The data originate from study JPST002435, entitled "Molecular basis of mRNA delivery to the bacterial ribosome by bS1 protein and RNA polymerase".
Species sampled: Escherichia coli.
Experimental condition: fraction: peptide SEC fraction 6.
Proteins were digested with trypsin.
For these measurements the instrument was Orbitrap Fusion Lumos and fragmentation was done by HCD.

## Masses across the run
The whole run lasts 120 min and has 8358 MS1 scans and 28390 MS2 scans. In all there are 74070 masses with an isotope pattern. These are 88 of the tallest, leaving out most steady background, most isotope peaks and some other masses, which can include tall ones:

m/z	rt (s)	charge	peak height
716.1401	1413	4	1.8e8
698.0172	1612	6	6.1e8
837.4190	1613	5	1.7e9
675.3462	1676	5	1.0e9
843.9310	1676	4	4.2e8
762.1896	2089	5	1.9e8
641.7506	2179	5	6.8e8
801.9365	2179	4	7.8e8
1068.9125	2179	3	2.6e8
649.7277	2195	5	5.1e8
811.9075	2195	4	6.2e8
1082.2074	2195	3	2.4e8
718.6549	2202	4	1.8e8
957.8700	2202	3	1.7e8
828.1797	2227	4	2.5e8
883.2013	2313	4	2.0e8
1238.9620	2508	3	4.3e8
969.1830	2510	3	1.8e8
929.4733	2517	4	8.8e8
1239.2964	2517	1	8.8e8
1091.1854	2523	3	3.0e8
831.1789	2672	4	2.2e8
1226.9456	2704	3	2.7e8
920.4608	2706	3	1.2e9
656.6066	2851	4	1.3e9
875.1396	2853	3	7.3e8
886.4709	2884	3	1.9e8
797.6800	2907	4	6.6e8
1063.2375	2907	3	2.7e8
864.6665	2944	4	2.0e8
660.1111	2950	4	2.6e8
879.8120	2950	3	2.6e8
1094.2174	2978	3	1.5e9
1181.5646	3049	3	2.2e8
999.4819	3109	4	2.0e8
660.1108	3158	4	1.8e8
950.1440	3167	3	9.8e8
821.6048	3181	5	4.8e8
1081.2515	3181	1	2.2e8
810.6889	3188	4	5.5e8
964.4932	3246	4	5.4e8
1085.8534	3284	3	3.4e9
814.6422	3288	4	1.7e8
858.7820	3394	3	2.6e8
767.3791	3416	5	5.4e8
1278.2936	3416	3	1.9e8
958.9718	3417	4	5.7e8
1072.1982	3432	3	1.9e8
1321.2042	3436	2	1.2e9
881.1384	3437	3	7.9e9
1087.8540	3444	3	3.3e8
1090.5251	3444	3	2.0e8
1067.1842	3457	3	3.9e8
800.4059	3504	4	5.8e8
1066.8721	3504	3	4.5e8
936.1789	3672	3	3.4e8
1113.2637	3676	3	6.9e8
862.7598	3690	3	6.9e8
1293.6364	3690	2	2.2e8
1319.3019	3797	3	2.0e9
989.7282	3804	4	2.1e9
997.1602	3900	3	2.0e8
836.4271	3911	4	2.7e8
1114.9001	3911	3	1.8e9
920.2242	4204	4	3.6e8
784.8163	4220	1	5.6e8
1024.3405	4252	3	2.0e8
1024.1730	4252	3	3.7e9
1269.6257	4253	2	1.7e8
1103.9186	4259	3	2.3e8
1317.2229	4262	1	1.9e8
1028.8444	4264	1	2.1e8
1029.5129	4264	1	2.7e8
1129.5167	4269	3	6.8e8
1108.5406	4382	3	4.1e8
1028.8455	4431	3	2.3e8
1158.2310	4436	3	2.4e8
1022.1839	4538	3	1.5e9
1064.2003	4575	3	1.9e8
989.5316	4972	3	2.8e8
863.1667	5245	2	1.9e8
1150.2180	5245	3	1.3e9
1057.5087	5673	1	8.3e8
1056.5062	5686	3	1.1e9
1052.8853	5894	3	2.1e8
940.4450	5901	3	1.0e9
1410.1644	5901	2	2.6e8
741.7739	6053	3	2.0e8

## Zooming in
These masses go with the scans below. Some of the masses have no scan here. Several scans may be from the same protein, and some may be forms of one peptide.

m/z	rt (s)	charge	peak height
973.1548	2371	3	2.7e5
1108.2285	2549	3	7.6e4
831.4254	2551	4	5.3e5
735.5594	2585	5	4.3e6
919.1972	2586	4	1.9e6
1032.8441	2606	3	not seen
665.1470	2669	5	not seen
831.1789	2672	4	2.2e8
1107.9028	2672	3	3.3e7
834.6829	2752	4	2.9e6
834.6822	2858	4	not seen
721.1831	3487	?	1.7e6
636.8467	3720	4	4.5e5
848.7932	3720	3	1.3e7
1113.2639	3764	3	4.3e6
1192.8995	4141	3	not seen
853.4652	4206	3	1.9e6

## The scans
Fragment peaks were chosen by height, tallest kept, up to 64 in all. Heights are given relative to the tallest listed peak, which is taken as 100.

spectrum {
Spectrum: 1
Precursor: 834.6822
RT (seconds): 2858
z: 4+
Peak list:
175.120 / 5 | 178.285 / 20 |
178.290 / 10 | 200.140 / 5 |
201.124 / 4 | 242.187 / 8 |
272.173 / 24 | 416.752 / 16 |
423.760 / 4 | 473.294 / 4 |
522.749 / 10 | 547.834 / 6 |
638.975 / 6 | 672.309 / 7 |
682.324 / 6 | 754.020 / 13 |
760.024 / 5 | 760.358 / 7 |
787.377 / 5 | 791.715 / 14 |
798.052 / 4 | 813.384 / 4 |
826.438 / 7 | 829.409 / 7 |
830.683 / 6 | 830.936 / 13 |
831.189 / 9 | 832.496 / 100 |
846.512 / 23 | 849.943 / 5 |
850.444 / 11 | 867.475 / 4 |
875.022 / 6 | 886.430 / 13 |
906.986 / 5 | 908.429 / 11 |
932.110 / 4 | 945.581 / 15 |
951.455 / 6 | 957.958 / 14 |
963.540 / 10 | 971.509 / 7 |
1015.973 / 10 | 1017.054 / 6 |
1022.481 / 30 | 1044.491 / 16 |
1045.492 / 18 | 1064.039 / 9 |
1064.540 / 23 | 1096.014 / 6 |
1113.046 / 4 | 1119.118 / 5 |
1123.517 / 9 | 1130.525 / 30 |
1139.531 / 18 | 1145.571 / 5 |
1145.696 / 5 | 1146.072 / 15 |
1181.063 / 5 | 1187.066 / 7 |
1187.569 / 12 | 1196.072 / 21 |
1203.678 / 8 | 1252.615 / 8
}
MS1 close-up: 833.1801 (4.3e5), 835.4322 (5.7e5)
Peptide call: VMVTSHLGRPTEGEYNE[Methyl]EFSLLPVVNYLK, 35%; alternatively anything else, 65%
From: Phosphoglycerate kinase (pgk, Q8XD03), if the peptide is right
Fragment annotation: y7 = 832.496; y7++ = 416.752; y8 = 945.581; y8++ = 473.294; y10 = 1145.696; b15++ = 829.409; b16++ = 886.430; b17++ = 957.958; b17+++ = 638.975; b18++ = 1022.481; b19++ = 1096.014; b20++ = 1139.531; b20+++ = 760.024; b21++ = 1196.072; b22++ = 1252.615; y2-H2O = 242.187; b20-H2O++ = 1130.525; b21-H2O++ = 1187.066; b21-NH3++ = 1187.569; internal VT = 201.124; b20+++ iso1 = 760.358

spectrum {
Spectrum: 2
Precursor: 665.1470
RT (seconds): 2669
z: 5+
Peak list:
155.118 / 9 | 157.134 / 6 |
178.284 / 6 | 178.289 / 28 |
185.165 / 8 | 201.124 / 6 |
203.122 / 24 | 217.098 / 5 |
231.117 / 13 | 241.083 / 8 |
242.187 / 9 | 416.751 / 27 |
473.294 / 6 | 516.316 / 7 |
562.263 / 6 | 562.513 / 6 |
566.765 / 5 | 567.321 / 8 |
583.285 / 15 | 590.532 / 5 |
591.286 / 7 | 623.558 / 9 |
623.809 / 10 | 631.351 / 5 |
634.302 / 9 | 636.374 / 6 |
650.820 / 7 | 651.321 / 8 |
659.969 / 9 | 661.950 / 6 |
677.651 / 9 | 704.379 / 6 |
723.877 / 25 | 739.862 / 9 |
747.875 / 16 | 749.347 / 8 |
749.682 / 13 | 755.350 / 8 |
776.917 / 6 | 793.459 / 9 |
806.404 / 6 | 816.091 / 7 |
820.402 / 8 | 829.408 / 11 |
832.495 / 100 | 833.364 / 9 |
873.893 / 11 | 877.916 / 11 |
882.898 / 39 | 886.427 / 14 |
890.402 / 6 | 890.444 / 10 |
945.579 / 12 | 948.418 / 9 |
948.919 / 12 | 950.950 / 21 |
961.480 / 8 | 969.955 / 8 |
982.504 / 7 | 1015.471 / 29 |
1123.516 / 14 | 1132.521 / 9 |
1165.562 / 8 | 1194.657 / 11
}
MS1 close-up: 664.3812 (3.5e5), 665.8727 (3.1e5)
Peptide call: VMVTSHLGRPTEGEYNEEFSLLPVVNYLK, 90%
From: Phosphoglycerate kinase (pgk, Q8XD03)
Fragment annotation: y5 = 636.374; y7 = 832.495; y7++ = 416.751; y8 = 945.579; y8++ = 473.294; b2 = 231.117; b14++ = 747.875; b15++ = 829.408; b16++ = 886.427; b16+++ = 591.286; b17++ = 950.950; b17+++ = 634.302; b18++ = 1015.471; b20++ = 1132.521; b20+++ = 755.350; y2-H2O = 242.187; b15-H2O++ = 820.402; b16-NH3++ = 877.916; b20-H2O++ = 1123.516; a2 = 203.122; internal VT = 201.124

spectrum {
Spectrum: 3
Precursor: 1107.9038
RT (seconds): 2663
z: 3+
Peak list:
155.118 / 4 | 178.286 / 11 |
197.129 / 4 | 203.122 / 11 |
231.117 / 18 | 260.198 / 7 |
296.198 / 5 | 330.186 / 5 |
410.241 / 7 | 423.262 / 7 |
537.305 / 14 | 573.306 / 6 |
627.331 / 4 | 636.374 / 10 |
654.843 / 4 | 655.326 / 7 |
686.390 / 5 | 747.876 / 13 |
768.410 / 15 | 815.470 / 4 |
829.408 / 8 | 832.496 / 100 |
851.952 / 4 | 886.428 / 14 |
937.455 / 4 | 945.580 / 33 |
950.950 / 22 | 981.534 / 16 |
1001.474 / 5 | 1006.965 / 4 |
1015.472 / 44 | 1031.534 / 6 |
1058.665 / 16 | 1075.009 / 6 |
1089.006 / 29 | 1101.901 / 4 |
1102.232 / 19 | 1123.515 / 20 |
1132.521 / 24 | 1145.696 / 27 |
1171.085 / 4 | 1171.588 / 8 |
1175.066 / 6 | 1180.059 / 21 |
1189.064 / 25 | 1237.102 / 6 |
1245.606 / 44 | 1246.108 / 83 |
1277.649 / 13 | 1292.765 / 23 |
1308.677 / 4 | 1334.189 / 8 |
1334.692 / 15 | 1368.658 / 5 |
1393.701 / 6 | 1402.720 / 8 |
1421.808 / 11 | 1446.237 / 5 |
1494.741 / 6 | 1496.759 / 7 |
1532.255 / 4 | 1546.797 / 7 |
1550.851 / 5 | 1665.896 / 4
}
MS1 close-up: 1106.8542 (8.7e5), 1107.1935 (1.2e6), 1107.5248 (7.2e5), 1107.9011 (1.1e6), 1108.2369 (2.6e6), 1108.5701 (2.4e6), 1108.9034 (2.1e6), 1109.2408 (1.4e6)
The same neutral mass as scan 2, at another charge and at about the same time. Recurring here: scan 2's b15++, b16++, b17++, b18++, b20++, y5, y7 and y8.
Peptide call: VMVTSHLGRPTEGEYNEEFSLLPVVNYLK, 99%
From: Phosphoglycerate kinase (pgk, Q8XD03)
Fragment annotation: y2 = 260.198; y3 = 423.262; y4 = 537.305; y5 = 636.374; y7 = 832.496; y8 = 945.580; y9 = 1058.665; y10 = 1145.696; y11 = 1292.765; y12 = 1421.808; y13 = 1550.851; y20++ = 1171.085; y22++ = 1277.649; y23++ = 1334.189; y24++ = 1402.720; y25++ = 1446.237; y26++ = 1496.759; b2 = 231.117; b3 = 330.186; b6 = 655.326; b7 = 768.410; b9 = 981.534; b12 = 1308.677; b12++ = 654.843; b14 = 1494.741; b14++ = 747.876; b15++ = 829.408; b16++ = 886.428; b17++ = 950.950; b18++ = 1015.472; b19++ = 1089.006; b20++ = 1132.521; b21++ = 1189.064; b22++ = 1245.606; y7-NH3 = 815.470; b18-NH3++ = 1006.965; b20-H2O++ = 1123.515; b21-H2O++ = 1180.059; b22-NH3++ = 1237.102; a2 = 203.122; a6 = 627.331; parent-H2O+++ = 1101.901; parent-NH3+++ = 1102.232; internal PV = 197.129; internal PVV = 296.198; internal PVVN = 410.241; internal PVVNY = 573.306; internal PVVNYL = 686.390; y20++ iso1 = 1171.588; b22++ iso1 = 1246.108; y23++ iso1 = 1334.692

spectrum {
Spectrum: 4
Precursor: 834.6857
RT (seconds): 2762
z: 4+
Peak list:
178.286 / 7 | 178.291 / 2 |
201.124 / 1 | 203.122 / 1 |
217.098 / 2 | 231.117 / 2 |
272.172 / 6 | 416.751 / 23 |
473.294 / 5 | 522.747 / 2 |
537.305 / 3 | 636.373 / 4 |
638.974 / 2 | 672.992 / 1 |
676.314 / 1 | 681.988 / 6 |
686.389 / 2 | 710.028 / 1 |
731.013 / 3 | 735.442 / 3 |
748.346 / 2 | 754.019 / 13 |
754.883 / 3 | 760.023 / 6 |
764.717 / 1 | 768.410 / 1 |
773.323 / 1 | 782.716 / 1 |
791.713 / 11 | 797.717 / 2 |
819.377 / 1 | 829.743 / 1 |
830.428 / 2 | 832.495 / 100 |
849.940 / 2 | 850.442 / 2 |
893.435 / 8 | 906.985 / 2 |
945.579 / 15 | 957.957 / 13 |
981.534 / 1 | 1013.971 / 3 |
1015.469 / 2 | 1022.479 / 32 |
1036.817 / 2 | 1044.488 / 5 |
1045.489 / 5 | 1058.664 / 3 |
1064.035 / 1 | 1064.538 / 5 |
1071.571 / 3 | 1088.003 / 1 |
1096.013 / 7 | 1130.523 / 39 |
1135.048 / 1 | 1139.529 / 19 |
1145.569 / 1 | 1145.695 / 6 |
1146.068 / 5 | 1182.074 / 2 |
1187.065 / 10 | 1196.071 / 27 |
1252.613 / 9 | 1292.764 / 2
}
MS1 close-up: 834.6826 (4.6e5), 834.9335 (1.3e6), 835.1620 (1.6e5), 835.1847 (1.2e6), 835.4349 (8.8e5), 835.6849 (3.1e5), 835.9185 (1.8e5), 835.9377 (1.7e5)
Peptide call: VMVTSHLGRPTEGE[Methyl]YNEEFSLLPVVNYLK, 40%; alternatively VMVTSHLGRPTE[Methyl]GEYNEEFSLLPVVNYLK, 40%; alternatively anything else, 20%
The peaks do not settle the modification site.
From: Phosphoglycerate kinase (pgk, Q8XD03)
Fragment annotation (first sequence): y4 = 537.305; y5 = 636.373; y6 = 735.442; y7 = 832.495; y7++ = 416.751; y8 = 945.579; y8++ = 473.294; y9 = 1058.664; y10 = 1145.695; y11 = 1292.764; b2 = 231.117; b7 = 768.410; b9 = 981.534; b14++ = 754.883; b16++ = 893.435; b17++ = 957.957; b17+++ = 638.974; b18++ = 1022.479; b18+++ = 681.988; b19++ = 1096.013; b19+++ = 731.013; b20++ = 1139.529; b20+++ = 760.023; b21++ = 1196.071; b21+++ = 797.717; b22++ = 1252.613; b18-NH3++ = 1013.971; b20-H2O++ = 1130.523; b21-H2O++ = 1187.065; a2 = 203.122; parent-NH3++++ = 830.428; internal VT = 201.124; internal PVVNYL = 686.389

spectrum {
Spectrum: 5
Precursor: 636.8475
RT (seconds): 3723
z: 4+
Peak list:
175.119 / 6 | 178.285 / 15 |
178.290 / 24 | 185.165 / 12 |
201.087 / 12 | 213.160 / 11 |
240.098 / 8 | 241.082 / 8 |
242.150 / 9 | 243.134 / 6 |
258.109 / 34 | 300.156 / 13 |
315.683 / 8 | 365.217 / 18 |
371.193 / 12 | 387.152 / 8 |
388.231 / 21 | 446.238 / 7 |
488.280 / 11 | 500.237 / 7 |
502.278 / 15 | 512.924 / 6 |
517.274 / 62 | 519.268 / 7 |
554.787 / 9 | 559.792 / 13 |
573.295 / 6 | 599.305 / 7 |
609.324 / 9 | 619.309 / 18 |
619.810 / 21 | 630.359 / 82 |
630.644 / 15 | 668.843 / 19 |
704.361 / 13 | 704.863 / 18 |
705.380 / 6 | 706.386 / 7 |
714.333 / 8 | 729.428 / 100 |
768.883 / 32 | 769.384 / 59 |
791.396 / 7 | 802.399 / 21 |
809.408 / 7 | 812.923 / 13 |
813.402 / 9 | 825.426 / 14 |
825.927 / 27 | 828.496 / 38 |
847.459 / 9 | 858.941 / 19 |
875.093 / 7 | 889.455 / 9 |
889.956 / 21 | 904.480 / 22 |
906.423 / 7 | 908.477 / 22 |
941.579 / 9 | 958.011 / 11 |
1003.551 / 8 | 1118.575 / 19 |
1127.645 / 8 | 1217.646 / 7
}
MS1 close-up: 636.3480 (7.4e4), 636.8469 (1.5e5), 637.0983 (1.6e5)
Peptide call: LVKDYLDGVDVAEGELVVLENVR, 99%
From: Phosphoglycerate kinase (pgk, Q8XD03)
Fragment annotation: y1 = 175.119; y3 = 388.231; y4 = 517.274; y5 = 630.359; y5++ = 315.683; y6 = 729.428; y6++ = 365.217; y7 = 828.496; y8 = 941.579; y10 = 1127.645; b2 = 213.160; b7 = 847.459; b8 = 904.480; b9 = 1003.551; b9++ = 502.278; b10 = 1118.575; b10++ = 559.792; b11 = 1217.646; b11++ = 609.324; b15++ = 802.399; b16++ = 858.941; b17++ = 908.477; b18++ = 958.011; a2 = 185.165; internal AE = 201.087; internal AEG-H2O = 240.098; internal EL = 243.134; internal AEG = 258.109; internal VAE = 300.156; internal GVDV = 371.193; internal DGVD = 387.152

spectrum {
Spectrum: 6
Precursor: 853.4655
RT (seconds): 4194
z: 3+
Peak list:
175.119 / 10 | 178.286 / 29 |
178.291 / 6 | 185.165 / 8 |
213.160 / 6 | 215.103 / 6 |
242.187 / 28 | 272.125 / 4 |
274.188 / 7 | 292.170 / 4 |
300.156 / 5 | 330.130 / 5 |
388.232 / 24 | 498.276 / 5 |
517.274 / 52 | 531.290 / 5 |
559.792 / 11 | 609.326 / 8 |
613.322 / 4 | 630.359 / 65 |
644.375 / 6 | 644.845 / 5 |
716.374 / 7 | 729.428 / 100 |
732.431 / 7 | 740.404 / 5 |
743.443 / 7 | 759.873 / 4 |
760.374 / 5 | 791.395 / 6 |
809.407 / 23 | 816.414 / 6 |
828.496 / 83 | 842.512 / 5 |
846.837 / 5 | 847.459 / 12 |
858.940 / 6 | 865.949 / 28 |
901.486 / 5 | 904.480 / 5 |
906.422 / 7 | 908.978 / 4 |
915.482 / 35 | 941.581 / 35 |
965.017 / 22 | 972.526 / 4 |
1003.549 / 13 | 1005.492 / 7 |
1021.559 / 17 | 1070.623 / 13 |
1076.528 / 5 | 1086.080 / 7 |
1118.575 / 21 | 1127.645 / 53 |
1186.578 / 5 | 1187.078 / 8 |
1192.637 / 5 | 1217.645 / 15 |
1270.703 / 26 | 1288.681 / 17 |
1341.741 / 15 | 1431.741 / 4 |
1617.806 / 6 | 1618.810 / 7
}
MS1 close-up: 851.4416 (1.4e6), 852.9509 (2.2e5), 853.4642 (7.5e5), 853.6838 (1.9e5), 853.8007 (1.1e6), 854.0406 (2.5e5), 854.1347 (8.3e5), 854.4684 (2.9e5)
Against scan 5, the neutral mass is about 14.01 Da heavier. The peaks in common include scan 5's y1, y3, y4, y5, y6, y7, y8 and y10. Moved by the same mass, divided by the ion's charge: scan 5's b15++ to 809.407, b16++ to 865.949, b17++ to 915.482, b18++ to 965.017.
Peptide call: LVKDYLDGVDVAE[Methyl]GELVVLENVR, 90%
From: Phosphoglycerate kinase (pgk, Q8XD03)
Fragment annotation: y1 = 175.119; y2 = 274.188; y3 = 388.232; y4 = 517.274; y5 = 630.359; y6 = 729.428; y7 = 828.496; y8 = 941.581; y9 = 1070.623; y10 = 1127.645; y11 = 1270.703; y12 = 1341.741; b2 = 213.160; b6 = 732.431; b7 = 847.459; b8 = 904.480; b9 = 1003.549; b10 = 1118.575; b10++ = 559.792; b11 = 1217.645; b11++ = 609.326; b12 = 1288.681; b12++ = 644.845; b13 = 1431.741; b13++ = 716.374; b15 = 1617.806; b15++ = 809.407; b16++ = 865.949; b17++ = 915.482; b18++ = 965.017; b19++ = 1021.559; b20++ = 1086.080; b22++ = 1192.637; a2 = 185.165; internal VD = 215.103; internal DGV = 272.125; internal GEL = 300.156; internal E[Methyl]GE = 330.130; b15 iso1 = 1618.810

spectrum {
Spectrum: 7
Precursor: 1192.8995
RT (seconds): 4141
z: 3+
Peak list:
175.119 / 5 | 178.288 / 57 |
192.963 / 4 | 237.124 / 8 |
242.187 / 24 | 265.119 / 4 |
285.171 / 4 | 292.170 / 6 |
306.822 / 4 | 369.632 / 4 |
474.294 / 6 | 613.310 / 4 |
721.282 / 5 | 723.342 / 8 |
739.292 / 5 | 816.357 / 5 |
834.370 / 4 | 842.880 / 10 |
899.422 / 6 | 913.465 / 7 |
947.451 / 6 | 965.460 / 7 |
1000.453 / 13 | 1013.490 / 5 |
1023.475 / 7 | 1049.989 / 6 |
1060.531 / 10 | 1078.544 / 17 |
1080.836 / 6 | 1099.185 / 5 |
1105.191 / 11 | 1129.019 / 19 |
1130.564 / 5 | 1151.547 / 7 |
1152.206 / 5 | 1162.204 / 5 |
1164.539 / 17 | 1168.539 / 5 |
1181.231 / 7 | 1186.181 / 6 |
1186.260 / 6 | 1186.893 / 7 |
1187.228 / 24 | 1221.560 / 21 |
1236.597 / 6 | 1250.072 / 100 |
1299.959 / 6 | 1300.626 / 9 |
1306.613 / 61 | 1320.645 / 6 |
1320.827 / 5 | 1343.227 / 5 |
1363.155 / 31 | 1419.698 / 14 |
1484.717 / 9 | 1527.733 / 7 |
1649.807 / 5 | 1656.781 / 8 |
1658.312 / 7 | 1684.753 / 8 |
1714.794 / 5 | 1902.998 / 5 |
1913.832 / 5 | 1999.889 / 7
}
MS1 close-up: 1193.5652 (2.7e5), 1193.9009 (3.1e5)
Peptide call: TYGSNSELLLGNAGTVSDLGEDFGHEFYEAE[Methyl]LK, 85%; alternatively anything else, 15%
From: Aerobic glycerol-3-phosphate dehydrogenase (glpD, P13035)
Fragment annotation: y4 = 474.294; y7 = 913.465; y10 = 1236.597; y14 = 1684.753; y14++ = 842.880; y15++ = 899.422; y17 = 1999.889; y17++ = 1000.453; y18++ = 1049.989; y20++ = 1129.019; y21++ = 1164.539; y22++ = 1221.560; y23++ = 1250.072; y24++ = 1306.613; y25++ = 1363.155; y26++ = 1419.698; y28++ = 1527.733; y31++ = 1656.781; b2 = 265.119; b7 = 739.292; b9 = 965.460; b10 = 1078.544; b13 = 1320.645; y2-H2O = 242.187; b7-H2O = 721.282; b8-H2O = 834.370; b9-H2O = 947.451; b10-H2O = 1060.531; a2 = 237.124; parent-H2O+++ = 1186.893; parent-NH3+++ = 1187.228

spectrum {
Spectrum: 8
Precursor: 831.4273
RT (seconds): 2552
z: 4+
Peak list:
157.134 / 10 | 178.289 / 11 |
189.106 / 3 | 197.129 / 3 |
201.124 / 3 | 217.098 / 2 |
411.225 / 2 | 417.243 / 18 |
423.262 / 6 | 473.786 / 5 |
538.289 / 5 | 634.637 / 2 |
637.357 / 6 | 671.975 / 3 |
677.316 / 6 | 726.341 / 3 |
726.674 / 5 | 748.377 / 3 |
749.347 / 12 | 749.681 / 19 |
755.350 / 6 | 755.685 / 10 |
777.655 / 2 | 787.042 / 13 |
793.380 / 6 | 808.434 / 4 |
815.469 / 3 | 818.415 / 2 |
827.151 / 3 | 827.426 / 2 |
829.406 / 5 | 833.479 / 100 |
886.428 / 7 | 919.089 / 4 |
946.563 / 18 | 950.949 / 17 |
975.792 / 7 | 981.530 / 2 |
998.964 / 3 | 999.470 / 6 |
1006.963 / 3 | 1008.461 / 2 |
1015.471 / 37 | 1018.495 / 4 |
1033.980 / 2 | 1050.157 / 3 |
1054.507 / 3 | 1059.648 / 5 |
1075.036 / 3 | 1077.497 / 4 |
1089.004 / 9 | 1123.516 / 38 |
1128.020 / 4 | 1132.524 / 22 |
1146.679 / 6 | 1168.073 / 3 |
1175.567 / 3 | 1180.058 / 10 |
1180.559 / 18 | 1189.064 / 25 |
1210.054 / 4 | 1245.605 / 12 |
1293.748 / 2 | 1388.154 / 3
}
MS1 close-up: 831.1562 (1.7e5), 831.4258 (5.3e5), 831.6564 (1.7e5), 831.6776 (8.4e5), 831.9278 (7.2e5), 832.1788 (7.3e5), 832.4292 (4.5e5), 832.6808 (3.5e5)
Relative to scan 2, this peptide measures about 0.98 Da heavier. The peaks in common include scan 2's b15++, b16++, b17++, b18++, b20++ and b20+++. Moved by the same mass, divided by the ion's charge: scan 2's y5 to 637.357, y7 to 833.479, y7++ to 417.243, y8 to 946.563, y8++ to 473.786.
Peptide call: VMVTSHLGRPTEGEYNEEFSLLPVVN[Deamidated]YLK, 90%
From: Phosphoglycerate kinase (pgk, Q8XD03)
Fragment annotation: y3 = 423.262; y4 = 538.289; y5 = 637.357; y7 = 833.479; y7++ = 417.243; y8 = 946.563; y8++ = 473.786; y9 = 1059.648; y10 = 1146.679; y11 = 1293.748; b9 = 981.530; b15++ = 829.406; b16++ = 886.428; b17++ = 950.949; b18++ = 1015.471; b18+++ = 677.316; b19++ = 1089.004; b19+++ = 726.341; b20++ = 1132.524; b20+++ = 755.350; b21++ = 1189.064; b22++ = 1245.605; b18-NH3++ = 1006.963; b20-H2O++ = 1123.516; b21-H2O++ = 1180.058; b21-NH3++ = 1180.559; internal PV = 197.129; internal VT = 201.124; internal PVVN[Deamidated] = 411.225; b19+++ iso1 = 726.674; b20+++ iso1 = 755.685

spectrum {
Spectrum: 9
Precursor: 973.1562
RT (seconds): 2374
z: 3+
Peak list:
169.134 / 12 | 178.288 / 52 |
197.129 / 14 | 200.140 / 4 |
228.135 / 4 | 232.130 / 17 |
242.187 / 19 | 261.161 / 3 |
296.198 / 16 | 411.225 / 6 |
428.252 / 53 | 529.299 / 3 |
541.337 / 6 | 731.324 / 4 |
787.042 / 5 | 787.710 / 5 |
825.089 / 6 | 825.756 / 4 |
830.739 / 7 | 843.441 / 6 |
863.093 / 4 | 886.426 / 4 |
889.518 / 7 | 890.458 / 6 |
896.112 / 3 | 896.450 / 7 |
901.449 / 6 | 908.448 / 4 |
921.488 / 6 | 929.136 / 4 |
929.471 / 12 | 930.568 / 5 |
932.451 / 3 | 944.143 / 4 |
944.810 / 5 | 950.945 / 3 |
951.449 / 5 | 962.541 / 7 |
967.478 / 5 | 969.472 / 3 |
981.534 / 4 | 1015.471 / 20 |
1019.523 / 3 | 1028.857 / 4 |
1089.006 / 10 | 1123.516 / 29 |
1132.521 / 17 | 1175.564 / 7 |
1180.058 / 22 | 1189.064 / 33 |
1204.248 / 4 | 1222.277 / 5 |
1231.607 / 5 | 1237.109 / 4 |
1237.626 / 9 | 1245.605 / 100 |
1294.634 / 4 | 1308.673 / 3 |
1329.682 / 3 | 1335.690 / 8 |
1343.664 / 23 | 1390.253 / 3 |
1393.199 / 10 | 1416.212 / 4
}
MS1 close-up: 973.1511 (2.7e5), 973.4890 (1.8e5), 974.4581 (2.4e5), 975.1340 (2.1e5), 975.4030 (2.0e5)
Compared with scan 3, the neutral mass is about 404.24 Da lighter. The peaks in common include scan 3's b12, b16++, b17++, b18++, b19++, b20++, b21++ and b22++. Shifted by that mass, divided by the ion's charge: that scan's y5 to 232.130 (y2 here), y7 to 428.252 (y4 here), y8 to 541.337 (y5 here), y26++ to 1294.634 (y23++ here).
Peptide call: VMVTSHLGRPTEGEYNEEFSLLPVVN, 90%
From: Phosphoglycerate kinase (pgk, Q8XD03)
Fragment annotation: y2 = 232.130; y4 = 428.252; y5 = 541.337; y23++ = 1294.634; y24+++ = 896.450; b9 = 981.534; b12 = 1308.673; b16++ = 886.426; b17++ = 950.945; b18++ = 1015.471; b19++ = 1089.006; b20++ = 1132.521; b21++ = 1189.064; b22++ = 1245.605; b24++ = 1343.664; b25++ = 1393.199; y4-NH3 = 411.225; b20-H2O++ = 1123.516; b21-H2O++ = 1180.058; parent-NH3+++ = 967.478; internal PV-CO = 169.134; internal PV = 197.129; internal PVV = 296.198; b17++ iso1 = 951.449

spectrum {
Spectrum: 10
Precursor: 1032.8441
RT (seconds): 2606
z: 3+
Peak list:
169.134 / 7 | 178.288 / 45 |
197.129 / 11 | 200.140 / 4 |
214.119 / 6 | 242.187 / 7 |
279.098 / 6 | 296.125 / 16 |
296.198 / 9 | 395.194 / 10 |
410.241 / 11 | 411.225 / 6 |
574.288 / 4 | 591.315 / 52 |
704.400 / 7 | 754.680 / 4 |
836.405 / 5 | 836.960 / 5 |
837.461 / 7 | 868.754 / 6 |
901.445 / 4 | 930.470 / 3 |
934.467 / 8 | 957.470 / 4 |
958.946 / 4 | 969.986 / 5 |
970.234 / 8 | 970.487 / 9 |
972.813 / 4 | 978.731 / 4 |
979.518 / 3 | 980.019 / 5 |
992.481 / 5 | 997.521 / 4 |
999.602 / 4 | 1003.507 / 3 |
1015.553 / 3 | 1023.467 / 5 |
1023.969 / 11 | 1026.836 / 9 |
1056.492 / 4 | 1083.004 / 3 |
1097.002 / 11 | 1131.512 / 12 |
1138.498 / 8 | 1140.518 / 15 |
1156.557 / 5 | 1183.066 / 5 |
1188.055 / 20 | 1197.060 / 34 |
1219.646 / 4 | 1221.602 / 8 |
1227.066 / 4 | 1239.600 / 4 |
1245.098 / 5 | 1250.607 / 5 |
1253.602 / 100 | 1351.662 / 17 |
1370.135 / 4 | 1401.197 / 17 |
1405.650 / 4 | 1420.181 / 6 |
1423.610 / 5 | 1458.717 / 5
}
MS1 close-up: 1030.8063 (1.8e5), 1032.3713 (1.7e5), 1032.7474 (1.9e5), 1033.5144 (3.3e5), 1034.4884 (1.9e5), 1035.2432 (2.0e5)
Peptide call: VM[Oxidation]VTSHLGRPTEGEYNEEFSLLPVVNY, 85%; alternatively anything else, 15%
From: Phosphoglycerate kinase (pgk, Q8XD03)
Fragment annotation: y2 = 296.125; y3 = 395.194; y5 = 591.315; y6 = 704.400; b9 = 997.521; b17++ = 958.946; b18++ = 1023.467; b19++ = 1097.002; b20++ = 1140.518; b21++ = 1197.060; b22++ = 1253.602; b24++ = 1351.662; b25++ = 1401.197; y2-NH3 = 279.098; y5-NH3 = 574.288; b9-H2O = 979.518; b20-H2O++ = 1131.512; b21-H2O++ = 1188.055; b22-NH3++ = 1245.098; parent-H2O+++ = 1026.836; internal PV-CO = 169.134; internal PV = 197.129; internal VN = 214.119; internal PVV = 296.198; internal PVVN = 410.241; b18++ iso1 = 1023.969

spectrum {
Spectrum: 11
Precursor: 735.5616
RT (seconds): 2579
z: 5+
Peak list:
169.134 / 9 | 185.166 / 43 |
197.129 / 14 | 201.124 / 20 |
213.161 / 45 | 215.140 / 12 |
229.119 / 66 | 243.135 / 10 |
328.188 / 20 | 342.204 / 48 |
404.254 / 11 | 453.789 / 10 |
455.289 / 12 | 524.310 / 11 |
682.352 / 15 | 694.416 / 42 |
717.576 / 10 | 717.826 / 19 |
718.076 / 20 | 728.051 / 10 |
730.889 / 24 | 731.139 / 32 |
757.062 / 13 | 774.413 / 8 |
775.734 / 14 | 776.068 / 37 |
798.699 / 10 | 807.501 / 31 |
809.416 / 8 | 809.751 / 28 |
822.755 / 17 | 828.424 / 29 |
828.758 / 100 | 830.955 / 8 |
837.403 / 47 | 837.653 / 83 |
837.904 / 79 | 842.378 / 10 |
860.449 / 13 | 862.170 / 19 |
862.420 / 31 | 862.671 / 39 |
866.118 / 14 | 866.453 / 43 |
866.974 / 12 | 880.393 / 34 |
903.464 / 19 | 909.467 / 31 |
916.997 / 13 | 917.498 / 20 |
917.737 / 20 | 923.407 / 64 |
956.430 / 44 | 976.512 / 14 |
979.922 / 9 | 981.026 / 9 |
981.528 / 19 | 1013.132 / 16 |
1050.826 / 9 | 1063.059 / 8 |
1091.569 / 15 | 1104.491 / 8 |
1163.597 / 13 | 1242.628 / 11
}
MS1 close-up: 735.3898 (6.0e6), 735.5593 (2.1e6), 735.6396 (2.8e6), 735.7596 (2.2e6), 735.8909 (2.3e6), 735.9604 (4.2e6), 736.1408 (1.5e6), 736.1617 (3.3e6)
Peptide call: VEVPVLGIVENMSVHIC[Carbamidomethyl]SNC[Carbamidomethyl]GHHEPIFGTGGAEK, 90%
From: Iron-sulfur cluster carrier protein (mrp, P0AF08)
Fragment annotation: y10 = 976.512; y20++ = 1104.491; y22+++ = 798.699; y23+++ = 842.378; y24+++ = 880.393; y25+++ = 923.407; y26+++ = 956.430; y28+++ = 1013.132; y29+++ = 1050.826; b2 = 229.119; b3 = 328.188; b5 = 524.310; b7 = 694.416; b8 = 807.501; a2 = 201.124; internal IVE = 342.204

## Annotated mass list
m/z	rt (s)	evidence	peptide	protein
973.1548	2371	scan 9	VMVTSHLGRPTEGEYNEEFSLLPVVN	pgk
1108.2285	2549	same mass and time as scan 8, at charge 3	VMVTSHLGRPTEGEYNEEFSLLPVVN[Deamidated]YLK	pgk
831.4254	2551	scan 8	VMVTSHLGRPTEGEYNEEFSLLPVVN[Deamidated]YLK	pgk
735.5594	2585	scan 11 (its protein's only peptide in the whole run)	VEVPVLGIVENMSVHIC[Carbamidomethyl]SNC[Carbamidomethyl]GHHEPIFGTGGAEK	mrp (rests on one peptide)
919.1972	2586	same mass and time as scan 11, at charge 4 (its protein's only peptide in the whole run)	VEVPVLGIVENMSVHIC[Carbamidomethyl]SNC[Carbamidomethyl]GHHEPIFGTGGAEK	mrp (rests on one peptide)
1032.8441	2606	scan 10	VM[Oxidation]VTSHLGRPTEGEYNEEFSLLPVVNY	pgk
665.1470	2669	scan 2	VMVTSHLGRPTEGEYNEEFSLLPVVNYLK	pgk
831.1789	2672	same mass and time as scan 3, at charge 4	VMVTSHLGRPTEGEYNEEFSLLPVVNYLK	pgk
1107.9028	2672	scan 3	VMVTSHLGRPTEGEYNEEFSLLPVVNYLK	pgk
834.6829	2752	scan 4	VMVTSHLGRPTEGE[Methyl]YNEEFSLLPVVNYLK (site uncertain)	pgk
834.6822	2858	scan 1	VMVTSHLGRPTEGEYNE[Methyl]EFSLLPVVNYLK (only a guess)	pgk, if the peptide is right
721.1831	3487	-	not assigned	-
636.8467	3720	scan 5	LVKDYLDGVDVAEGELVVLENVR	pgk
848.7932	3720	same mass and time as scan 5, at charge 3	LVKDYLDGVDVAEGELVVLENVR	pgk
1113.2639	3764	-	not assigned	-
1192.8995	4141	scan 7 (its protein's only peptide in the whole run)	TYGSNSELLLGNAGTVSDLGEDFGHEFYEAE[Methyl]LK	glpD (rests on one peptide)
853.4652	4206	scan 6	LVKDYLDGVDVAE[Methyl]GELVVLENVR	pgk

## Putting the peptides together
- Scans 2, 3, 4, 5, 6, 8, 9 and 10: 4 peptides of Phosphoglycerate kinase (pgk, Q8XD03). These scans cover residues 54-82 and 91-113 of its 387 residues. Scan 1 may belong here too.